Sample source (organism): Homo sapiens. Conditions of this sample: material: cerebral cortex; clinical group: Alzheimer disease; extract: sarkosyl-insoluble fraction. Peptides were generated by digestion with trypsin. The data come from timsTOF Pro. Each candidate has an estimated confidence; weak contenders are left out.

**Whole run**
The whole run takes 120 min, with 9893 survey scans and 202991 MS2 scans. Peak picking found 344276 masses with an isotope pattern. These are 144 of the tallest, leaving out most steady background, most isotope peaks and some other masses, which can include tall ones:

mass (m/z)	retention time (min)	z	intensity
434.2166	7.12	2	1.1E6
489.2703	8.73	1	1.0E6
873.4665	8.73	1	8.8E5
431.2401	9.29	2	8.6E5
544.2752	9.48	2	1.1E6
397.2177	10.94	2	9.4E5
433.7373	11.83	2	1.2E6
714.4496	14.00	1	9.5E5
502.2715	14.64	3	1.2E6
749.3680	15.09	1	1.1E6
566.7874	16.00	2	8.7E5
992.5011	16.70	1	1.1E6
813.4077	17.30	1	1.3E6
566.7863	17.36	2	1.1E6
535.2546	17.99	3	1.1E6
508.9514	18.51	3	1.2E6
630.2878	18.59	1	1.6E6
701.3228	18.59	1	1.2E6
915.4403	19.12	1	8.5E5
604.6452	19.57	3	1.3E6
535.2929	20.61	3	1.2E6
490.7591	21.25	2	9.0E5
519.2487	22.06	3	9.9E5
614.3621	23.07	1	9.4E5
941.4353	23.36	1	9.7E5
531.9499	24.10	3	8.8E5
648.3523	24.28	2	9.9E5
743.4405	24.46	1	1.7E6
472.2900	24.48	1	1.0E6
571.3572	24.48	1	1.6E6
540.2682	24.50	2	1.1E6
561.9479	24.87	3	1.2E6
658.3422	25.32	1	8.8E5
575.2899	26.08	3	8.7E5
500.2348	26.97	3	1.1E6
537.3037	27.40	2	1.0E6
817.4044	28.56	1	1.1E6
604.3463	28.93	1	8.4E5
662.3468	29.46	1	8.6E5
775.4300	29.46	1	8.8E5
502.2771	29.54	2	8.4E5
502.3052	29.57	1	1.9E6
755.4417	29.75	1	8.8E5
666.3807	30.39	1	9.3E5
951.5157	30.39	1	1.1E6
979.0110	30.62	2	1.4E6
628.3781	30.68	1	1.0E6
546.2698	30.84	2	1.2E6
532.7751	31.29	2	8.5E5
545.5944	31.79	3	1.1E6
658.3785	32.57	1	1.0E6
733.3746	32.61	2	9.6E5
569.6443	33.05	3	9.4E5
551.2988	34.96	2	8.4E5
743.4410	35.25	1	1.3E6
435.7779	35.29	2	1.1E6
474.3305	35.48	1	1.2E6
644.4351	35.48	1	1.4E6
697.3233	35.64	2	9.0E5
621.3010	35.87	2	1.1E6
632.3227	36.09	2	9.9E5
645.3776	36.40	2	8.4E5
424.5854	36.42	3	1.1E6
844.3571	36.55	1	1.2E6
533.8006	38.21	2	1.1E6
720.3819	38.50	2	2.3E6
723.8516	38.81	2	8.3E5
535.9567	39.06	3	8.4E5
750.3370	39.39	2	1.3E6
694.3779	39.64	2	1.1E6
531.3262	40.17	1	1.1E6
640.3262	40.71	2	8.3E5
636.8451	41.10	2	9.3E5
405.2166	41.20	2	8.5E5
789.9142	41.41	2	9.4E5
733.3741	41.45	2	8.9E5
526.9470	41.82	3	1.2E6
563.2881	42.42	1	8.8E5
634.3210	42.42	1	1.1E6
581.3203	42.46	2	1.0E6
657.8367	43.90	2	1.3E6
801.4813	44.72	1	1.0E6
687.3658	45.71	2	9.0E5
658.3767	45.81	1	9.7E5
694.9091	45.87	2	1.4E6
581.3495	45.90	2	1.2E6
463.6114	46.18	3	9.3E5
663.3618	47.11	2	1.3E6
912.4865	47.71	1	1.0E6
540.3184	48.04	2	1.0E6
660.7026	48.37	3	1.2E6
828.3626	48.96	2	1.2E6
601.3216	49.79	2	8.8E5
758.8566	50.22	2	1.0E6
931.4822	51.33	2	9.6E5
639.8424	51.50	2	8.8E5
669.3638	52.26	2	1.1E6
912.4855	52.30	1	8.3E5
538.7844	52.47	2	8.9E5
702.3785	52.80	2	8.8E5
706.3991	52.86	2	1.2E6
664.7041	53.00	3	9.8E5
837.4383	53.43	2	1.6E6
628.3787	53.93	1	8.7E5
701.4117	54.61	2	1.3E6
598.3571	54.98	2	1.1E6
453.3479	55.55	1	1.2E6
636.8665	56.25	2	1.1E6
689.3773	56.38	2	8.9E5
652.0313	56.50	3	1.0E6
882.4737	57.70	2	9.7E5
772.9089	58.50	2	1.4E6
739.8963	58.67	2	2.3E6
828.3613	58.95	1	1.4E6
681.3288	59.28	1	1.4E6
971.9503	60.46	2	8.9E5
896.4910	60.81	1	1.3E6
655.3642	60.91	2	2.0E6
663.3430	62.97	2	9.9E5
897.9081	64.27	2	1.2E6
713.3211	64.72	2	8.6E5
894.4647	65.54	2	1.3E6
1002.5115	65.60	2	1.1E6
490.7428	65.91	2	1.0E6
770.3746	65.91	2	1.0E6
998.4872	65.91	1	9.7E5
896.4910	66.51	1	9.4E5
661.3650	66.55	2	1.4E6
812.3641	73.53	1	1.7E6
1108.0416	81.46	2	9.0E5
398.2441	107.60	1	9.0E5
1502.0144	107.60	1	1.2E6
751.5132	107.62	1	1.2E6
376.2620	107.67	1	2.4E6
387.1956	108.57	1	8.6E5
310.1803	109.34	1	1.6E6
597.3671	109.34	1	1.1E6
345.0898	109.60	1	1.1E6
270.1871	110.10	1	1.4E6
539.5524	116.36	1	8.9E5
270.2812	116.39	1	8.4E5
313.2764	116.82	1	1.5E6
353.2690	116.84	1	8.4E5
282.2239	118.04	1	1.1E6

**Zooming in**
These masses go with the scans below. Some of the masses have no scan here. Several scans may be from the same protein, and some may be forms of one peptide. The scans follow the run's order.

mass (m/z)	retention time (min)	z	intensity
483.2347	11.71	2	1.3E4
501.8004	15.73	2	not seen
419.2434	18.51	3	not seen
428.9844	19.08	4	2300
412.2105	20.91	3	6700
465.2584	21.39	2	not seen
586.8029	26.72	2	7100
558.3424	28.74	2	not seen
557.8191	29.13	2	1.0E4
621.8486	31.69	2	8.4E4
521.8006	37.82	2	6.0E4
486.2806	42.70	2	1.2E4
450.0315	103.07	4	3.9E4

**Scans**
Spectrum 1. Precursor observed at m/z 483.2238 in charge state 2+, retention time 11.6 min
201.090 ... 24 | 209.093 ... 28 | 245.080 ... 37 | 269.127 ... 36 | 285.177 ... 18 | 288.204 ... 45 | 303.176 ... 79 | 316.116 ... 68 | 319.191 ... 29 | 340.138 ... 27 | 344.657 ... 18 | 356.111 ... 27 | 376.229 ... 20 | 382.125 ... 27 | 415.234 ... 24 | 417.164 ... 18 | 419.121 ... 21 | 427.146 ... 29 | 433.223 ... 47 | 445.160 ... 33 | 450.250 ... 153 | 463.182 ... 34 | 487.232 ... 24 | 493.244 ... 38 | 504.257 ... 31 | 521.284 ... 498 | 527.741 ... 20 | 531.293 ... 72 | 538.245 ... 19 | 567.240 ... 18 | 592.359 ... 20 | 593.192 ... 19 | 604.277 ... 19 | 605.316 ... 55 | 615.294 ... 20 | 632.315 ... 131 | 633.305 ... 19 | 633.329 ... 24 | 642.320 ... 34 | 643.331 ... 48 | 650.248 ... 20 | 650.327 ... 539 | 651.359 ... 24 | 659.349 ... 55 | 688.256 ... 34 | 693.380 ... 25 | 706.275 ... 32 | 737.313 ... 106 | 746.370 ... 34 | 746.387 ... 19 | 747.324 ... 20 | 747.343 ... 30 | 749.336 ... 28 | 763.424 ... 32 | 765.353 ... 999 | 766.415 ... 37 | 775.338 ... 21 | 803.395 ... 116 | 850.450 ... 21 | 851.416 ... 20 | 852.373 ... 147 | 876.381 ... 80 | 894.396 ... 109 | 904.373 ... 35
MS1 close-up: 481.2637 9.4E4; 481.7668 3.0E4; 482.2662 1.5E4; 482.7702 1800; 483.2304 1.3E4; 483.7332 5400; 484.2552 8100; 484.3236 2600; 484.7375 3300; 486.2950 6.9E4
Marked peaks:
y2: 303.176
y3: 450.250
y4: 521.284
y5: 650.327
y6: 765.353
y7: 894.396
b2: 201.090
b3: 316.116
b4: 445.160
y3-NH3: 433.223
y4-NH3: 504.257
y5-H2O: 632.315
y5-NH3: 633.305
y6-H2O: 747.343
y7-H2O: 876.381
b4-H2O: 427.146
a4: 417.164
int(ED): 245.080
int(DEAF): 463.182
Call: AEDEAFQR, confident, 99%

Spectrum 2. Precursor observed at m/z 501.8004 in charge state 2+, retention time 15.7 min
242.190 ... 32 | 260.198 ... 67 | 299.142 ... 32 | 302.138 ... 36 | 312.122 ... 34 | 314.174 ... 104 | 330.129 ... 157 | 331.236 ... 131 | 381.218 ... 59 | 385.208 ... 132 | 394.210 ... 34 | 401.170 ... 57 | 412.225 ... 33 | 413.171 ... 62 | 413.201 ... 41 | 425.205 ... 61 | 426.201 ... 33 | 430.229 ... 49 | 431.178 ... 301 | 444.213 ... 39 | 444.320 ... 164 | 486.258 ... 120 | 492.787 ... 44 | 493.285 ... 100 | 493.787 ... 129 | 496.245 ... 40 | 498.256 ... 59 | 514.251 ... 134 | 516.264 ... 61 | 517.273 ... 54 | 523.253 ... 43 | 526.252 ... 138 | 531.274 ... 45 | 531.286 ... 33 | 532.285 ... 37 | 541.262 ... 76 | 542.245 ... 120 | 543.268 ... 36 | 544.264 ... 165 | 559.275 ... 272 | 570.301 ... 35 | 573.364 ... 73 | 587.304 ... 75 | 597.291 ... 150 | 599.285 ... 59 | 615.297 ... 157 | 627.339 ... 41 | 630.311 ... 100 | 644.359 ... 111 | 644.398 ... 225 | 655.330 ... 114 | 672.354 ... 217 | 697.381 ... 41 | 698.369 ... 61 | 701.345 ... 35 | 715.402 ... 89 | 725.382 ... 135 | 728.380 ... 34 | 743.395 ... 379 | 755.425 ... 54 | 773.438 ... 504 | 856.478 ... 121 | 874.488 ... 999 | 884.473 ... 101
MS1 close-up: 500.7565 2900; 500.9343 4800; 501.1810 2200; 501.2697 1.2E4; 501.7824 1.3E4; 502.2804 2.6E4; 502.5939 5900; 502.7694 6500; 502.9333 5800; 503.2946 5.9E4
Marked peaks:
y2: 260.198
y3: 331.236
y4: 444.320
y5: 573.364
y6: 644.398
y7: 773.438
y8: 874.488
b4: 430.229
b5: 559.275
b6: 672.354
b7: 743.395
b8: 856.478
y7-H2O: 755.425
b4-H2O: 412.225
b4-NH3: 413.201
b5-H2O: 541.262
b5-NH3: 542.245
b6-NH3: 655.330
b7-H2O: 725.382
a6: 644.359
a7: 715.402
precursor-H2O^2+: 492.787
precursor-NH3^2+: 493.285
int(EAE-H2O): 312.122
int(AEI): 314.174
int(EAE): 330.129
int(AEIA): 385.208
int(TEAE): 431.178
Call: KTEAEIALK, confident, 99%

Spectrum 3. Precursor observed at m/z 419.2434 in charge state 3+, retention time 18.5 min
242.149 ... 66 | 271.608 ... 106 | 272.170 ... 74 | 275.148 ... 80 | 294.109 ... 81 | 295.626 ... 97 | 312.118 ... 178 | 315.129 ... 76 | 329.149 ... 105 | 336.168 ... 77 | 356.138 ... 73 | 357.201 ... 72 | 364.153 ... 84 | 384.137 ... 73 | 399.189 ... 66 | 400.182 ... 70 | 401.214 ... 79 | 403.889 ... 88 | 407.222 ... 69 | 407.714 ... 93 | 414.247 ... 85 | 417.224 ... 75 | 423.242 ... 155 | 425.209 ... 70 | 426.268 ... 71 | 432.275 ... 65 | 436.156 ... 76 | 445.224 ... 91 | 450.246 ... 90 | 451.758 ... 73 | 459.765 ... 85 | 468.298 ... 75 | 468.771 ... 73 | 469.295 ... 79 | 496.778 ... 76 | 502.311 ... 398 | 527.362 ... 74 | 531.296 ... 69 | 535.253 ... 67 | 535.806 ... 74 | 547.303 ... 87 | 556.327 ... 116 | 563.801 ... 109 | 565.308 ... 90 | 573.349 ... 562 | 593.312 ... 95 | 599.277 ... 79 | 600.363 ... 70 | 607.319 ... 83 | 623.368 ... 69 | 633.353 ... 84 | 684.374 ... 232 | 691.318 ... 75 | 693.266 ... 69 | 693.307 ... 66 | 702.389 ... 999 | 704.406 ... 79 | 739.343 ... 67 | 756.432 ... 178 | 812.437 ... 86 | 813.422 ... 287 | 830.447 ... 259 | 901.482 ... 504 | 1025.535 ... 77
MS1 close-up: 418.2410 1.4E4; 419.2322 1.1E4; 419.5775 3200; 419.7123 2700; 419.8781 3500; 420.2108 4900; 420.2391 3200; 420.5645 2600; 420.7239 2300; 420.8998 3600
Marked peaks:
y4: 502.311
y5: 573.349
y6: 702.389
y7: 830.447
y8: 901.482
b2: 242.149
b4: 426.268
y3-NH3: 414.247
y5-NH3: 556.327
y6-H2O: 684.374
y7-H2O: 812.437
y7-NH3: 813.422
y7-NH3^2+: 407.222
int(AQEA): 400.182
Call: LQLAQEAAQKR, confident, 99%

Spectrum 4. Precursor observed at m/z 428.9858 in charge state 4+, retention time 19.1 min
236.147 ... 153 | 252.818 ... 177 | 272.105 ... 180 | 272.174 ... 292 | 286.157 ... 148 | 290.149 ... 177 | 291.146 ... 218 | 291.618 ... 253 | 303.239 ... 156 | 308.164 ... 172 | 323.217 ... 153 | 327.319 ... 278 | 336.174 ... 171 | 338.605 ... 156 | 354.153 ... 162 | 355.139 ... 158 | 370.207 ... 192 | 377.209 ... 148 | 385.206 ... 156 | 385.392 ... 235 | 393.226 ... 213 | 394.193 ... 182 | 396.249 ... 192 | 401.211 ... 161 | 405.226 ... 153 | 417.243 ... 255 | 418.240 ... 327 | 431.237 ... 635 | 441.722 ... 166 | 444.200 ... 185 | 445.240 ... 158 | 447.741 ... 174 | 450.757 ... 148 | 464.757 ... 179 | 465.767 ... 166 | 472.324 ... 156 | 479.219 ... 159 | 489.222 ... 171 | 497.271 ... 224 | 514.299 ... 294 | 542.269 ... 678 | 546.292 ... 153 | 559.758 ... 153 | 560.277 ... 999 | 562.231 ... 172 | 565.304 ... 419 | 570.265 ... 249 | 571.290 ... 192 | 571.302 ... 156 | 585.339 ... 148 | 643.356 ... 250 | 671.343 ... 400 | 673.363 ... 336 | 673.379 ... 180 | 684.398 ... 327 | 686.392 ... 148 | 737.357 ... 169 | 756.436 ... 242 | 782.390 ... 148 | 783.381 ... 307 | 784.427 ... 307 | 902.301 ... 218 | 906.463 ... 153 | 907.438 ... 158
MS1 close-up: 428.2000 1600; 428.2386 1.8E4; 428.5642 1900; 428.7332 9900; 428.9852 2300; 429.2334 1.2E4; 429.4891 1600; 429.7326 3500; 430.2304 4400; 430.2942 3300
Marked peaks:
y3: 431.237
y4: 560.277
y5: 673.363
y6^2+: 401.211
b5: 671.343
b5^2+: 336.174
b6: 784.427
b9^3+: 385.206
y4-H2O: 542.269
b7-H2O^2+: 447.741
a6: 756.436
int(LQQ): 370.207
Call: RKQEELQQLEQQR, confident, 99%

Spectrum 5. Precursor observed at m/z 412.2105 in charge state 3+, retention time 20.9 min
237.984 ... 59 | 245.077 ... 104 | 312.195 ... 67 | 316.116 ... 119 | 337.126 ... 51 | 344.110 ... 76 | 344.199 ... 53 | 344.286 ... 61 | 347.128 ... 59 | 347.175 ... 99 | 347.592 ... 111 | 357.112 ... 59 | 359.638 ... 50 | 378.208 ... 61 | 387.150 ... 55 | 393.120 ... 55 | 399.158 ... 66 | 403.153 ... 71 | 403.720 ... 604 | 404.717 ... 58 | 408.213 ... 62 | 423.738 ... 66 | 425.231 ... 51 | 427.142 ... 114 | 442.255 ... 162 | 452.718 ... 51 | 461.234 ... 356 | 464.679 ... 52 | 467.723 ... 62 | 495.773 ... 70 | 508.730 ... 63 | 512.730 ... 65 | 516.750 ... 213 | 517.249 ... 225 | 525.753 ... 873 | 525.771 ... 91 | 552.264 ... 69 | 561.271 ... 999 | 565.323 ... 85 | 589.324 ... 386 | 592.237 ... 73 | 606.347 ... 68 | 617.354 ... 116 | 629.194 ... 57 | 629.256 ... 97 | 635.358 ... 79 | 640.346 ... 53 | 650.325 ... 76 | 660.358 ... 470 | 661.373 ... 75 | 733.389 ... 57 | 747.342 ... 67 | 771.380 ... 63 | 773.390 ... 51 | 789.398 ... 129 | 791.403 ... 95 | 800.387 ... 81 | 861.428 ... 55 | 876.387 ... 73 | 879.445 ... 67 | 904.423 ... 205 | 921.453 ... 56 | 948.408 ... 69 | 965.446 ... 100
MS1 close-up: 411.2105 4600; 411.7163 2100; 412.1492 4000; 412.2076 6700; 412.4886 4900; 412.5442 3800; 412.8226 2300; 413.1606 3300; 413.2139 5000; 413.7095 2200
Marked peaks:
y4: 606.347
y6^2+: 403.720
y7: 921.453
y7^2+: 461.234
y8^2+: 525.753
y9^2+: 561.271
y3-NH3: 442.255
y4-NH3: 589.324
y5-NH3: 660.358
y6-NH3: 789.398
y7-NH3: 904.423
y7-NH3^2+: 452.718
y8-H2O^2+: 516.750
y9-H2O^2+: 552.264
int(ED): 245.077
int(AED): 316.116
y8-H2O^2+ isotope: 517.249
Call: LAEDEAFQRR, confident, 99%

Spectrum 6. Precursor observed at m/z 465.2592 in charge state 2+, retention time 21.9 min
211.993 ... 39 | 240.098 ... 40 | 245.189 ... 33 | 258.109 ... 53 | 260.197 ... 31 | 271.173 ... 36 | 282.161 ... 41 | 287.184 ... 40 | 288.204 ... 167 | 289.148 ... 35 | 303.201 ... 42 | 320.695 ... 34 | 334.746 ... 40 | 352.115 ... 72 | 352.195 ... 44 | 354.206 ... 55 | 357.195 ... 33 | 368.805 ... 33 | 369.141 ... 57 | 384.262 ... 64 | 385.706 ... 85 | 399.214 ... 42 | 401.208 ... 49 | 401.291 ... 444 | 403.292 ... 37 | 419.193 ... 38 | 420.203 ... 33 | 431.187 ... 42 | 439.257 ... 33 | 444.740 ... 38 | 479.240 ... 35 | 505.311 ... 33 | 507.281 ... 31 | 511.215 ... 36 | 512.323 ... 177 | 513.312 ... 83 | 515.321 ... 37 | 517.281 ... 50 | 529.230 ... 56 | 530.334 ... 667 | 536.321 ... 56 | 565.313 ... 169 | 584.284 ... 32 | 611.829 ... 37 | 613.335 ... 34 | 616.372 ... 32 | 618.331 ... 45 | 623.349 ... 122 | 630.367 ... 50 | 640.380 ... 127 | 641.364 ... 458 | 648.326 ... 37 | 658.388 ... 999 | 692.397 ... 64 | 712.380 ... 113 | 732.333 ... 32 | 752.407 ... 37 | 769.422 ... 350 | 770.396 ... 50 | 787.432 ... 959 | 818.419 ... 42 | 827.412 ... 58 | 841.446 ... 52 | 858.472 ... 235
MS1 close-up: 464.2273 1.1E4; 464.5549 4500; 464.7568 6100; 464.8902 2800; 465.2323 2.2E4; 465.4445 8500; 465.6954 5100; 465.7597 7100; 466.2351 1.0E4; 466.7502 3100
Marked peaks:
y2: 288.204
y3: 401.291
y4: 530.334
y5: 658.388
y6: 787.432
y7: 858.472
b5: 529.230
y2-NH3: 271.173
y3-NH3: 384.262
y4-H2O: 512.323
y4-NH3: 513.312
y5-H2O: 640.380
y5-NH3: 641.364
y5-H2O^2+: 320.695
y6-H2O: 769.422
y6-NH3: 770.396
y6-NH3^2+: 385.706
y7-NH3: 841.446
b5-H2O: 511.215
int(EQ-H2O): 240.098
int(EQ): 258.109
Call: AAEQELIR, confident, 99%

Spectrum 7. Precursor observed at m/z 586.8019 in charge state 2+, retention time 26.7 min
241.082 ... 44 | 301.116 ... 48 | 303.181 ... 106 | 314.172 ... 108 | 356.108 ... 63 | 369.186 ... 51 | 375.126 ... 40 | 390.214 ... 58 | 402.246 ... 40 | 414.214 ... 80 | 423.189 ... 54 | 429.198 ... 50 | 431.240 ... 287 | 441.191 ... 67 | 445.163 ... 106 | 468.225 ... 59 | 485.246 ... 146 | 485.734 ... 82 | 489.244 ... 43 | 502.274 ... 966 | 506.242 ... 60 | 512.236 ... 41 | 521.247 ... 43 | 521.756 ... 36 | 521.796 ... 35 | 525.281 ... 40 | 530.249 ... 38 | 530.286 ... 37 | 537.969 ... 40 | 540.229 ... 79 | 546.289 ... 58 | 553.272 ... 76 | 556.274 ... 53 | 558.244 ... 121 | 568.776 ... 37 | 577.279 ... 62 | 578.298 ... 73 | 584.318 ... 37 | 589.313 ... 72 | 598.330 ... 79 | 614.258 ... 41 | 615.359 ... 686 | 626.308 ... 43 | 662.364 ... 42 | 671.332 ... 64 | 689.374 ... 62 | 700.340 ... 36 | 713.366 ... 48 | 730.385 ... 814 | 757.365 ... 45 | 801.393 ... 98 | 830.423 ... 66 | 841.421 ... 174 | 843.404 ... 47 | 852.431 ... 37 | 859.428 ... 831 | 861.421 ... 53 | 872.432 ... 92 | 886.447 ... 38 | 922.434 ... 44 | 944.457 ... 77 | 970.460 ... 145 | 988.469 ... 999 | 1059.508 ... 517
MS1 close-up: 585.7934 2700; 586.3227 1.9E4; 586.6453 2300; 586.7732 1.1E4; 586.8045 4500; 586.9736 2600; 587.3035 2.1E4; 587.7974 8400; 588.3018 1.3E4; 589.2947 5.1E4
Marked peaks:
y2: 303.181
y3: 431.240
y4: 502.274
y5: 615.359
y6: 730.385
y7: 859.428
y8: 988.469
y9: 1059.508
b3: 314.172
b5: 558.244
b6: 671.332
y3-NH3: 414.214
y4-NH3: 485.246
y5-NH3: 598.330
y6-NH3: 713.366
y7-H2O: 841.421
y8-H2O: 970.460
y8-H2O^2+: 485.734
y9-H2O^2+: 521.247
b5-H2O: 540.229
a5: 530.249
int(EDLA): 429.198
Call: LAEEDLAQQR, confident, 99%

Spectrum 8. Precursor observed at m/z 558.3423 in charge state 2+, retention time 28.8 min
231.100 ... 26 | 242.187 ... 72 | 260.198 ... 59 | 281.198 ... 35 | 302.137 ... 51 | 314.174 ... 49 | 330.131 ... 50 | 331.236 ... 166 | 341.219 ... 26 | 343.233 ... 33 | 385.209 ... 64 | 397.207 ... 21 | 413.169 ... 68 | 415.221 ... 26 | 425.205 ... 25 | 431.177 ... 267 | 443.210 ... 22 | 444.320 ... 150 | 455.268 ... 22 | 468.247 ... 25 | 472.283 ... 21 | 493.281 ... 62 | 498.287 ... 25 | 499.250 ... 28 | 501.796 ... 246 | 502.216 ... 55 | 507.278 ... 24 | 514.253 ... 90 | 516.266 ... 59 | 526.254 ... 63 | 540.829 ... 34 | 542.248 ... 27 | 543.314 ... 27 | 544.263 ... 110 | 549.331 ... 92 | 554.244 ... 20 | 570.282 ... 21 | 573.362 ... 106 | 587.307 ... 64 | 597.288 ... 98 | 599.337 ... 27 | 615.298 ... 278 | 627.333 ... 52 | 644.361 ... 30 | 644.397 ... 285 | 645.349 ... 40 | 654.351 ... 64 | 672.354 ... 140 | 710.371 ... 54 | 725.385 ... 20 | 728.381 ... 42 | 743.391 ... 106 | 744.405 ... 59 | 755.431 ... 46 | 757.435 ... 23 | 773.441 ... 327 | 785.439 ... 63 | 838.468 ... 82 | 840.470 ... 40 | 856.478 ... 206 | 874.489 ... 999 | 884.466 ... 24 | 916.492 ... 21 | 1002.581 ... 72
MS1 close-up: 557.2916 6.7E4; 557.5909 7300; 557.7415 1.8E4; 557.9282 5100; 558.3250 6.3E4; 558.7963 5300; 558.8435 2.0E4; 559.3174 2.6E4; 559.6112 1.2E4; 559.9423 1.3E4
Compared with scan 2, the neutral mass is about 113.08 Da heavier. Recurring here: scan 2's y2, y3, y4, y5, y6, y7 and y8. Shifted by that mass: scan 2's b4 to 543.314 (b5 here), b5 to 672.354 (b6 here), b6 to 785.439 (b7 here), b7 to 856.478 (b8 here).
Marked peaks:
y2: 260.198
y3: 331.236
y4: 444.320
y5: 573.362
y6: 644.397
y7: 773.441
y8: 874.489
y9: 1002.581
y9^2+: 501.796
b2: 242.187
b3: 343.233
b4: 472.283
b5: 543.314
b6: 672.354
b7: 785.439
b8: 856.478
y7-H2O: 755.431
y9-NH3^2+: 493.281
b6-H2O: 654.351
b8-H2O: 838.468
a6: 644.361
precursor-H2O^2+: 549.331
int(TE): 231.100
int(TEA): 302.137
int(AEI): 314.174
int(EAE): 330.131
int(AEIA): 385.209
int(TEAE): 431.177
Call: LKTEAEIALK, confident, 99%

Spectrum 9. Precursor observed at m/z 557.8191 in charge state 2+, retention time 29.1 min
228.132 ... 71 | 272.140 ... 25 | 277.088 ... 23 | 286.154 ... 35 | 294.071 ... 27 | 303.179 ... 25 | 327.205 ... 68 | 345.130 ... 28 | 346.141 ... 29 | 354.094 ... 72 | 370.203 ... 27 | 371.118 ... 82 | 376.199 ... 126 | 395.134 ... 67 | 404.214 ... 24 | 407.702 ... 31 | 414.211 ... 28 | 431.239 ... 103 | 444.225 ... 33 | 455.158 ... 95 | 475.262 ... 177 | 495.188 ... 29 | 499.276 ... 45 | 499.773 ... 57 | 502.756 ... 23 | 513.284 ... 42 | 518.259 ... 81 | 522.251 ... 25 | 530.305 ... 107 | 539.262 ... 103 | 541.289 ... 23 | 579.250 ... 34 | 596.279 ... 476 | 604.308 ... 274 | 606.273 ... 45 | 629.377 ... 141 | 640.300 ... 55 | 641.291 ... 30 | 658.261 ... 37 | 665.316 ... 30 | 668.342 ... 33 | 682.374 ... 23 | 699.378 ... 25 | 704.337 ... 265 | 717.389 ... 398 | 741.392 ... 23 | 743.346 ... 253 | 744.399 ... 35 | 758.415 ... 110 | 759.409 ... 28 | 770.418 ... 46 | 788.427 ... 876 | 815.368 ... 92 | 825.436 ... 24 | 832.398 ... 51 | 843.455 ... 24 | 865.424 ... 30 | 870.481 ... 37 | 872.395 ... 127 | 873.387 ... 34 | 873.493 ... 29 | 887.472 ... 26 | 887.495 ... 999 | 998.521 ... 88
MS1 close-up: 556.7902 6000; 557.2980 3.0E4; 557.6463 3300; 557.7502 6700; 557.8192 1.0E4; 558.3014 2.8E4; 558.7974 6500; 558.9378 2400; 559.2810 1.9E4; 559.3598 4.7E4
Marked peaks:
y2: 303.179
y4: 475.262
y5: 604.308
y6: 717.389
y7: 788.427
y8: 887.495
b2: 228.132
b3: 327.205
y2-NH3: 286.154
y6-H2O: 699.378
y7-H2O: 770.418
y8-NH3: 870.481
y9-NH3: 998.521
y9-H2O^2+: 499.276
y9-NH3^2+: 499.773
Call: VQVALETAQR, confident, 99%

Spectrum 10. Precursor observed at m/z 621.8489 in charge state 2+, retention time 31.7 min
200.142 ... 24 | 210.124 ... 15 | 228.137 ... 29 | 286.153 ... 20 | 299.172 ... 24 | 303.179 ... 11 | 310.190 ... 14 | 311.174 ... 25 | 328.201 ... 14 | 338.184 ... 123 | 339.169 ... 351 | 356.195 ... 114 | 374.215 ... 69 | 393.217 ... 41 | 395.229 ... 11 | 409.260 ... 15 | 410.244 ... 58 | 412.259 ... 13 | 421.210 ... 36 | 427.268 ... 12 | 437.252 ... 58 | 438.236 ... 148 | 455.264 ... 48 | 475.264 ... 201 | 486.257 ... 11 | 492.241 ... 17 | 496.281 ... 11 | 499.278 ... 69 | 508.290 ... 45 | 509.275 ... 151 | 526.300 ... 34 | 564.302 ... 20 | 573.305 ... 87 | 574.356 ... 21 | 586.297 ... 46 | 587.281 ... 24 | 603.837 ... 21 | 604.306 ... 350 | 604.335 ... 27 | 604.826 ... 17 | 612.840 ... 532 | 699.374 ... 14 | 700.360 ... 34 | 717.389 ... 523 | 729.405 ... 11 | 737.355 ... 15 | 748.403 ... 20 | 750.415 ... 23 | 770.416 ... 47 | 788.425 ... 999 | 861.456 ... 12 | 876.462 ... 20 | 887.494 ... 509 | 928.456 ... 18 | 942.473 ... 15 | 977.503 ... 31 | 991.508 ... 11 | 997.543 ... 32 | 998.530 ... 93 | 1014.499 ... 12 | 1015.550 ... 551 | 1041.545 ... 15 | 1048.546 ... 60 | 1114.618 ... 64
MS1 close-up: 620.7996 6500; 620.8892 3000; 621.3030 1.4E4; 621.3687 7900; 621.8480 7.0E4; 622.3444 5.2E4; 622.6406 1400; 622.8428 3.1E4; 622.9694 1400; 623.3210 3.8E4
Compared with scan 9, the neutral mass is about 128.06 Da heavier. Recurring here: scan 9's y2, y4, y5, y6, y7 and y8. Moved by the same mass: scan 9's b2 to 356.195 (b3 here), b3 to 455.264 (b4 here).
Marked peaks:
y2: 303.179
y3: 374.215
y4: 475.264
y5: 604.306
y6: 717.389
y7: 788.425
y8: 887.494
y9: 1015.550
y9^2+: 508.290
y10: 1114.618
b2: 228.137
b3: 356.195
b4: 455.264
b5: 526.300
y2-NH3: 286.153
y5-H2O: 586.297
y5-NH3: 587.281
y6-H2O: 699.374
y6-NH3: 700.360
y7-H2O: 770.416
y9-H2O: 997.543
y9-NH3: 998.530
y9-H2O^2+: 499.278
b2-H2O: 210.124
b3-H2O: 338.184
b3-NH3: 339.169
b4-H2O: 437.252
b4-NH3: 438.236
b5-NH3: 509.275
b7-H2O: 750.415
a2: 200.142
a3: 328.201
a4: 427.268
precursor-H2O^2+: 612.840
int(QVA): 299.172
int(QVAL): 412.259
Call: QVQVALETAQR, confident, 99%

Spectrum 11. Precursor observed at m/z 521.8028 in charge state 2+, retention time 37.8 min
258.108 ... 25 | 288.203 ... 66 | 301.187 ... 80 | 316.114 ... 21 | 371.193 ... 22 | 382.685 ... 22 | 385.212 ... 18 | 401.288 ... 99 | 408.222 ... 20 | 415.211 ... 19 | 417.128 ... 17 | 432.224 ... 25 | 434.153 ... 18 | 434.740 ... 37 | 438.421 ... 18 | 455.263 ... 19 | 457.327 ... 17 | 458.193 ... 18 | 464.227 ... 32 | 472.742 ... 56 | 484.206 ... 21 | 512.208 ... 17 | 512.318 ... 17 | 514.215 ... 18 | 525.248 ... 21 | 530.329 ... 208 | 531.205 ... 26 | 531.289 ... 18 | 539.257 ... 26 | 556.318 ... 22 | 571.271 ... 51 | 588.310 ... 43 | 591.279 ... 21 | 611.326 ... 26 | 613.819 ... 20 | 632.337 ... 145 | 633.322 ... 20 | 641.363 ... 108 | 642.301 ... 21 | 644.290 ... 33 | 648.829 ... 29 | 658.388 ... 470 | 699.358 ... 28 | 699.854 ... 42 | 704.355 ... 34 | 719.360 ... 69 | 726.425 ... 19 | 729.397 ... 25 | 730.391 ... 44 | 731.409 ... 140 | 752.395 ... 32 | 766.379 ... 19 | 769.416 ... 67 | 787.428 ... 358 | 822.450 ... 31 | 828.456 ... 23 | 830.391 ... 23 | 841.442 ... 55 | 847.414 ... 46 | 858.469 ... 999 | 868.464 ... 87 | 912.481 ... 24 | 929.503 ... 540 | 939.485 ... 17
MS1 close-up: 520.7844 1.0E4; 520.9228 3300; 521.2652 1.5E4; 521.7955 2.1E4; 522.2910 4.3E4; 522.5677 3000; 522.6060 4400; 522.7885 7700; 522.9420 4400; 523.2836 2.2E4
Relative to scan 6, this peptide measures about 113.09 Da heavier. Recurring here: scan 6's y2, y3, y4, y5, y6 and y7.
Marked peaks:
y2: 288.203
y3: 401.288
y4: 530.329
y5: 658.388
y6: 787.428
y7: 858.469
y8: 929.503
b4: 385.212
y4-H2O: 512.318
y5-NH3: 641.363
y6-H2O: 769.416
y7-NH3: 841.442
y8-NH3: 912.481
int(EQ): 258.108
int(QEL): 371.193
Call: LAAEQELIR, confident, 99%
Further peaks fit a co-eluting peptide: APTADEIHVTVGEAR/3 at m/z 522.61, with y4 432.224, y5 531.289, y6 632.337, y7 731.409, y8 868.464

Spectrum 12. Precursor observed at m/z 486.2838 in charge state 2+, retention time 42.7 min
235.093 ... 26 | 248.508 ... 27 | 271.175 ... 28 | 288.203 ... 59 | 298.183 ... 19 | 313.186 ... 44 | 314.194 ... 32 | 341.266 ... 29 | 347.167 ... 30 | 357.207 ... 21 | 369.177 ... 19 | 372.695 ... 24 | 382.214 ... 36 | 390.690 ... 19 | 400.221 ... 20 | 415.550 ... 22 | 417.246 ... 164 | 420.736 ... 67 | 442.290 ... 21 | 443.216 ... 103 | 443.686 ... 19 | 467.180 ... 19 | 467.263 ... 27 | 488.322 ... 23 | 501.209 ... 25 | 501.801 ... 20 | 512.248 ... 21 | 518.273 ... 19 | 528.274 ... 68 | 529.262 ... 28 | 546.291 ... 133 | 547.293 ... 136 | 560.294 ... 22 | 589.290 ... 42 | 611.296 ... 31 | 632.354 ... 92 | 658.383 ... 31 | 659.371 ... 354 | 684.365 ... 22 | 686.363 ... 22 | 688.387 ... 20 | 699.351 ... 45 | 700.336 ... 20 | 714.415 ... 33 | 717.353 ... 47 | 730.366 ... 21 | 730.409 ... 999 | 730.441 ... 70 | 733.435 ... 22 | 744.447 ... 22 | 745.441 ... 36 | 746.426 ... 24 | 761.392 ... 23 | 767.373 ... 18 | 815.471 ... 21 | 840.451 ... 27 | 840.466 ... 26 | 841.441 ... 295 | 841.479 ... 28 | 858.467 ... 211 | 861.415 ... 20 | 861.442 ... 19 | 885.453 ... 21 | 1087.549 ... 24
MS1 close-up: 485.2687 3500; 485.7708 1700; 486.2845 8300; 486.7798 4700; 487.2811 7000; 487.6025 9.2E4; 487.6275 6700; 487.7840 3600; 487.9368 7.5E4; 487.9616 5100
Marked peaks:
y2: 288.203
y3: 417.246
y4: 546.291
y5: 659.371
y6: 730.409
y7: 858.467
b3: 313.186
y2-NH3: 271.175
y3-NH3: 400.221
y4-H2O: 528.274
y4-NH3: 529.262
y7-H2O: 840.451
y7-NH3: 841.441
y7-H2O^2+: 420.736
int(ALEE): 443.216
Call: LQALEELR, confident, 99%

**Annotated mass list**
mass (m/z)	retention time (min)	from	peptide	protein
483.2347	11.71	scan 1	AEDEAFQR	PLEC
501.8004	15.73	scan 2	KTEAEIALK	PLEC
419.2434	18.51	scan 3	LQLAQEAAQKR	PLEC
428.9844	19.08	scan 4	RKQEELQQLEQQR	PLEC
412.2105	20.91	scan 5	LAEDEAFQRR	PLEC
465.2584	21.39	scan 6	AAEQELIR	PLEC
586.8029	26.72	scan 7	LAEEDLAQQR	PLEC
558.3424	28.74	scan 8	LKTEAEIALK	PLEC
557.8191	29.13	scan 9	VQVALETAQR	PLEC
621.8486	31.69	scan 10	QVQVALETAQR	PLEC
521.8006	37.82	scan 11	LAAEQELIR	PLEC
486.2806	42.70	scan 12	LQALEELR	PLEC
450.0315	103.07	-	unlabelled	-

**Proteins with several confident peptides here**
- Scans 1, 2, 3, 4, 5, 6, 7, 8, 9, 10, 11 and 12: 12 peptides of Plectin (PLEC, Q15149). These scans cover residues 1672-1679, 1699-1709, 1846-1854, 1985-1994, 2006-2015, 2173-2183, 2433-2442 and 2705-2717 of its 4684 residues.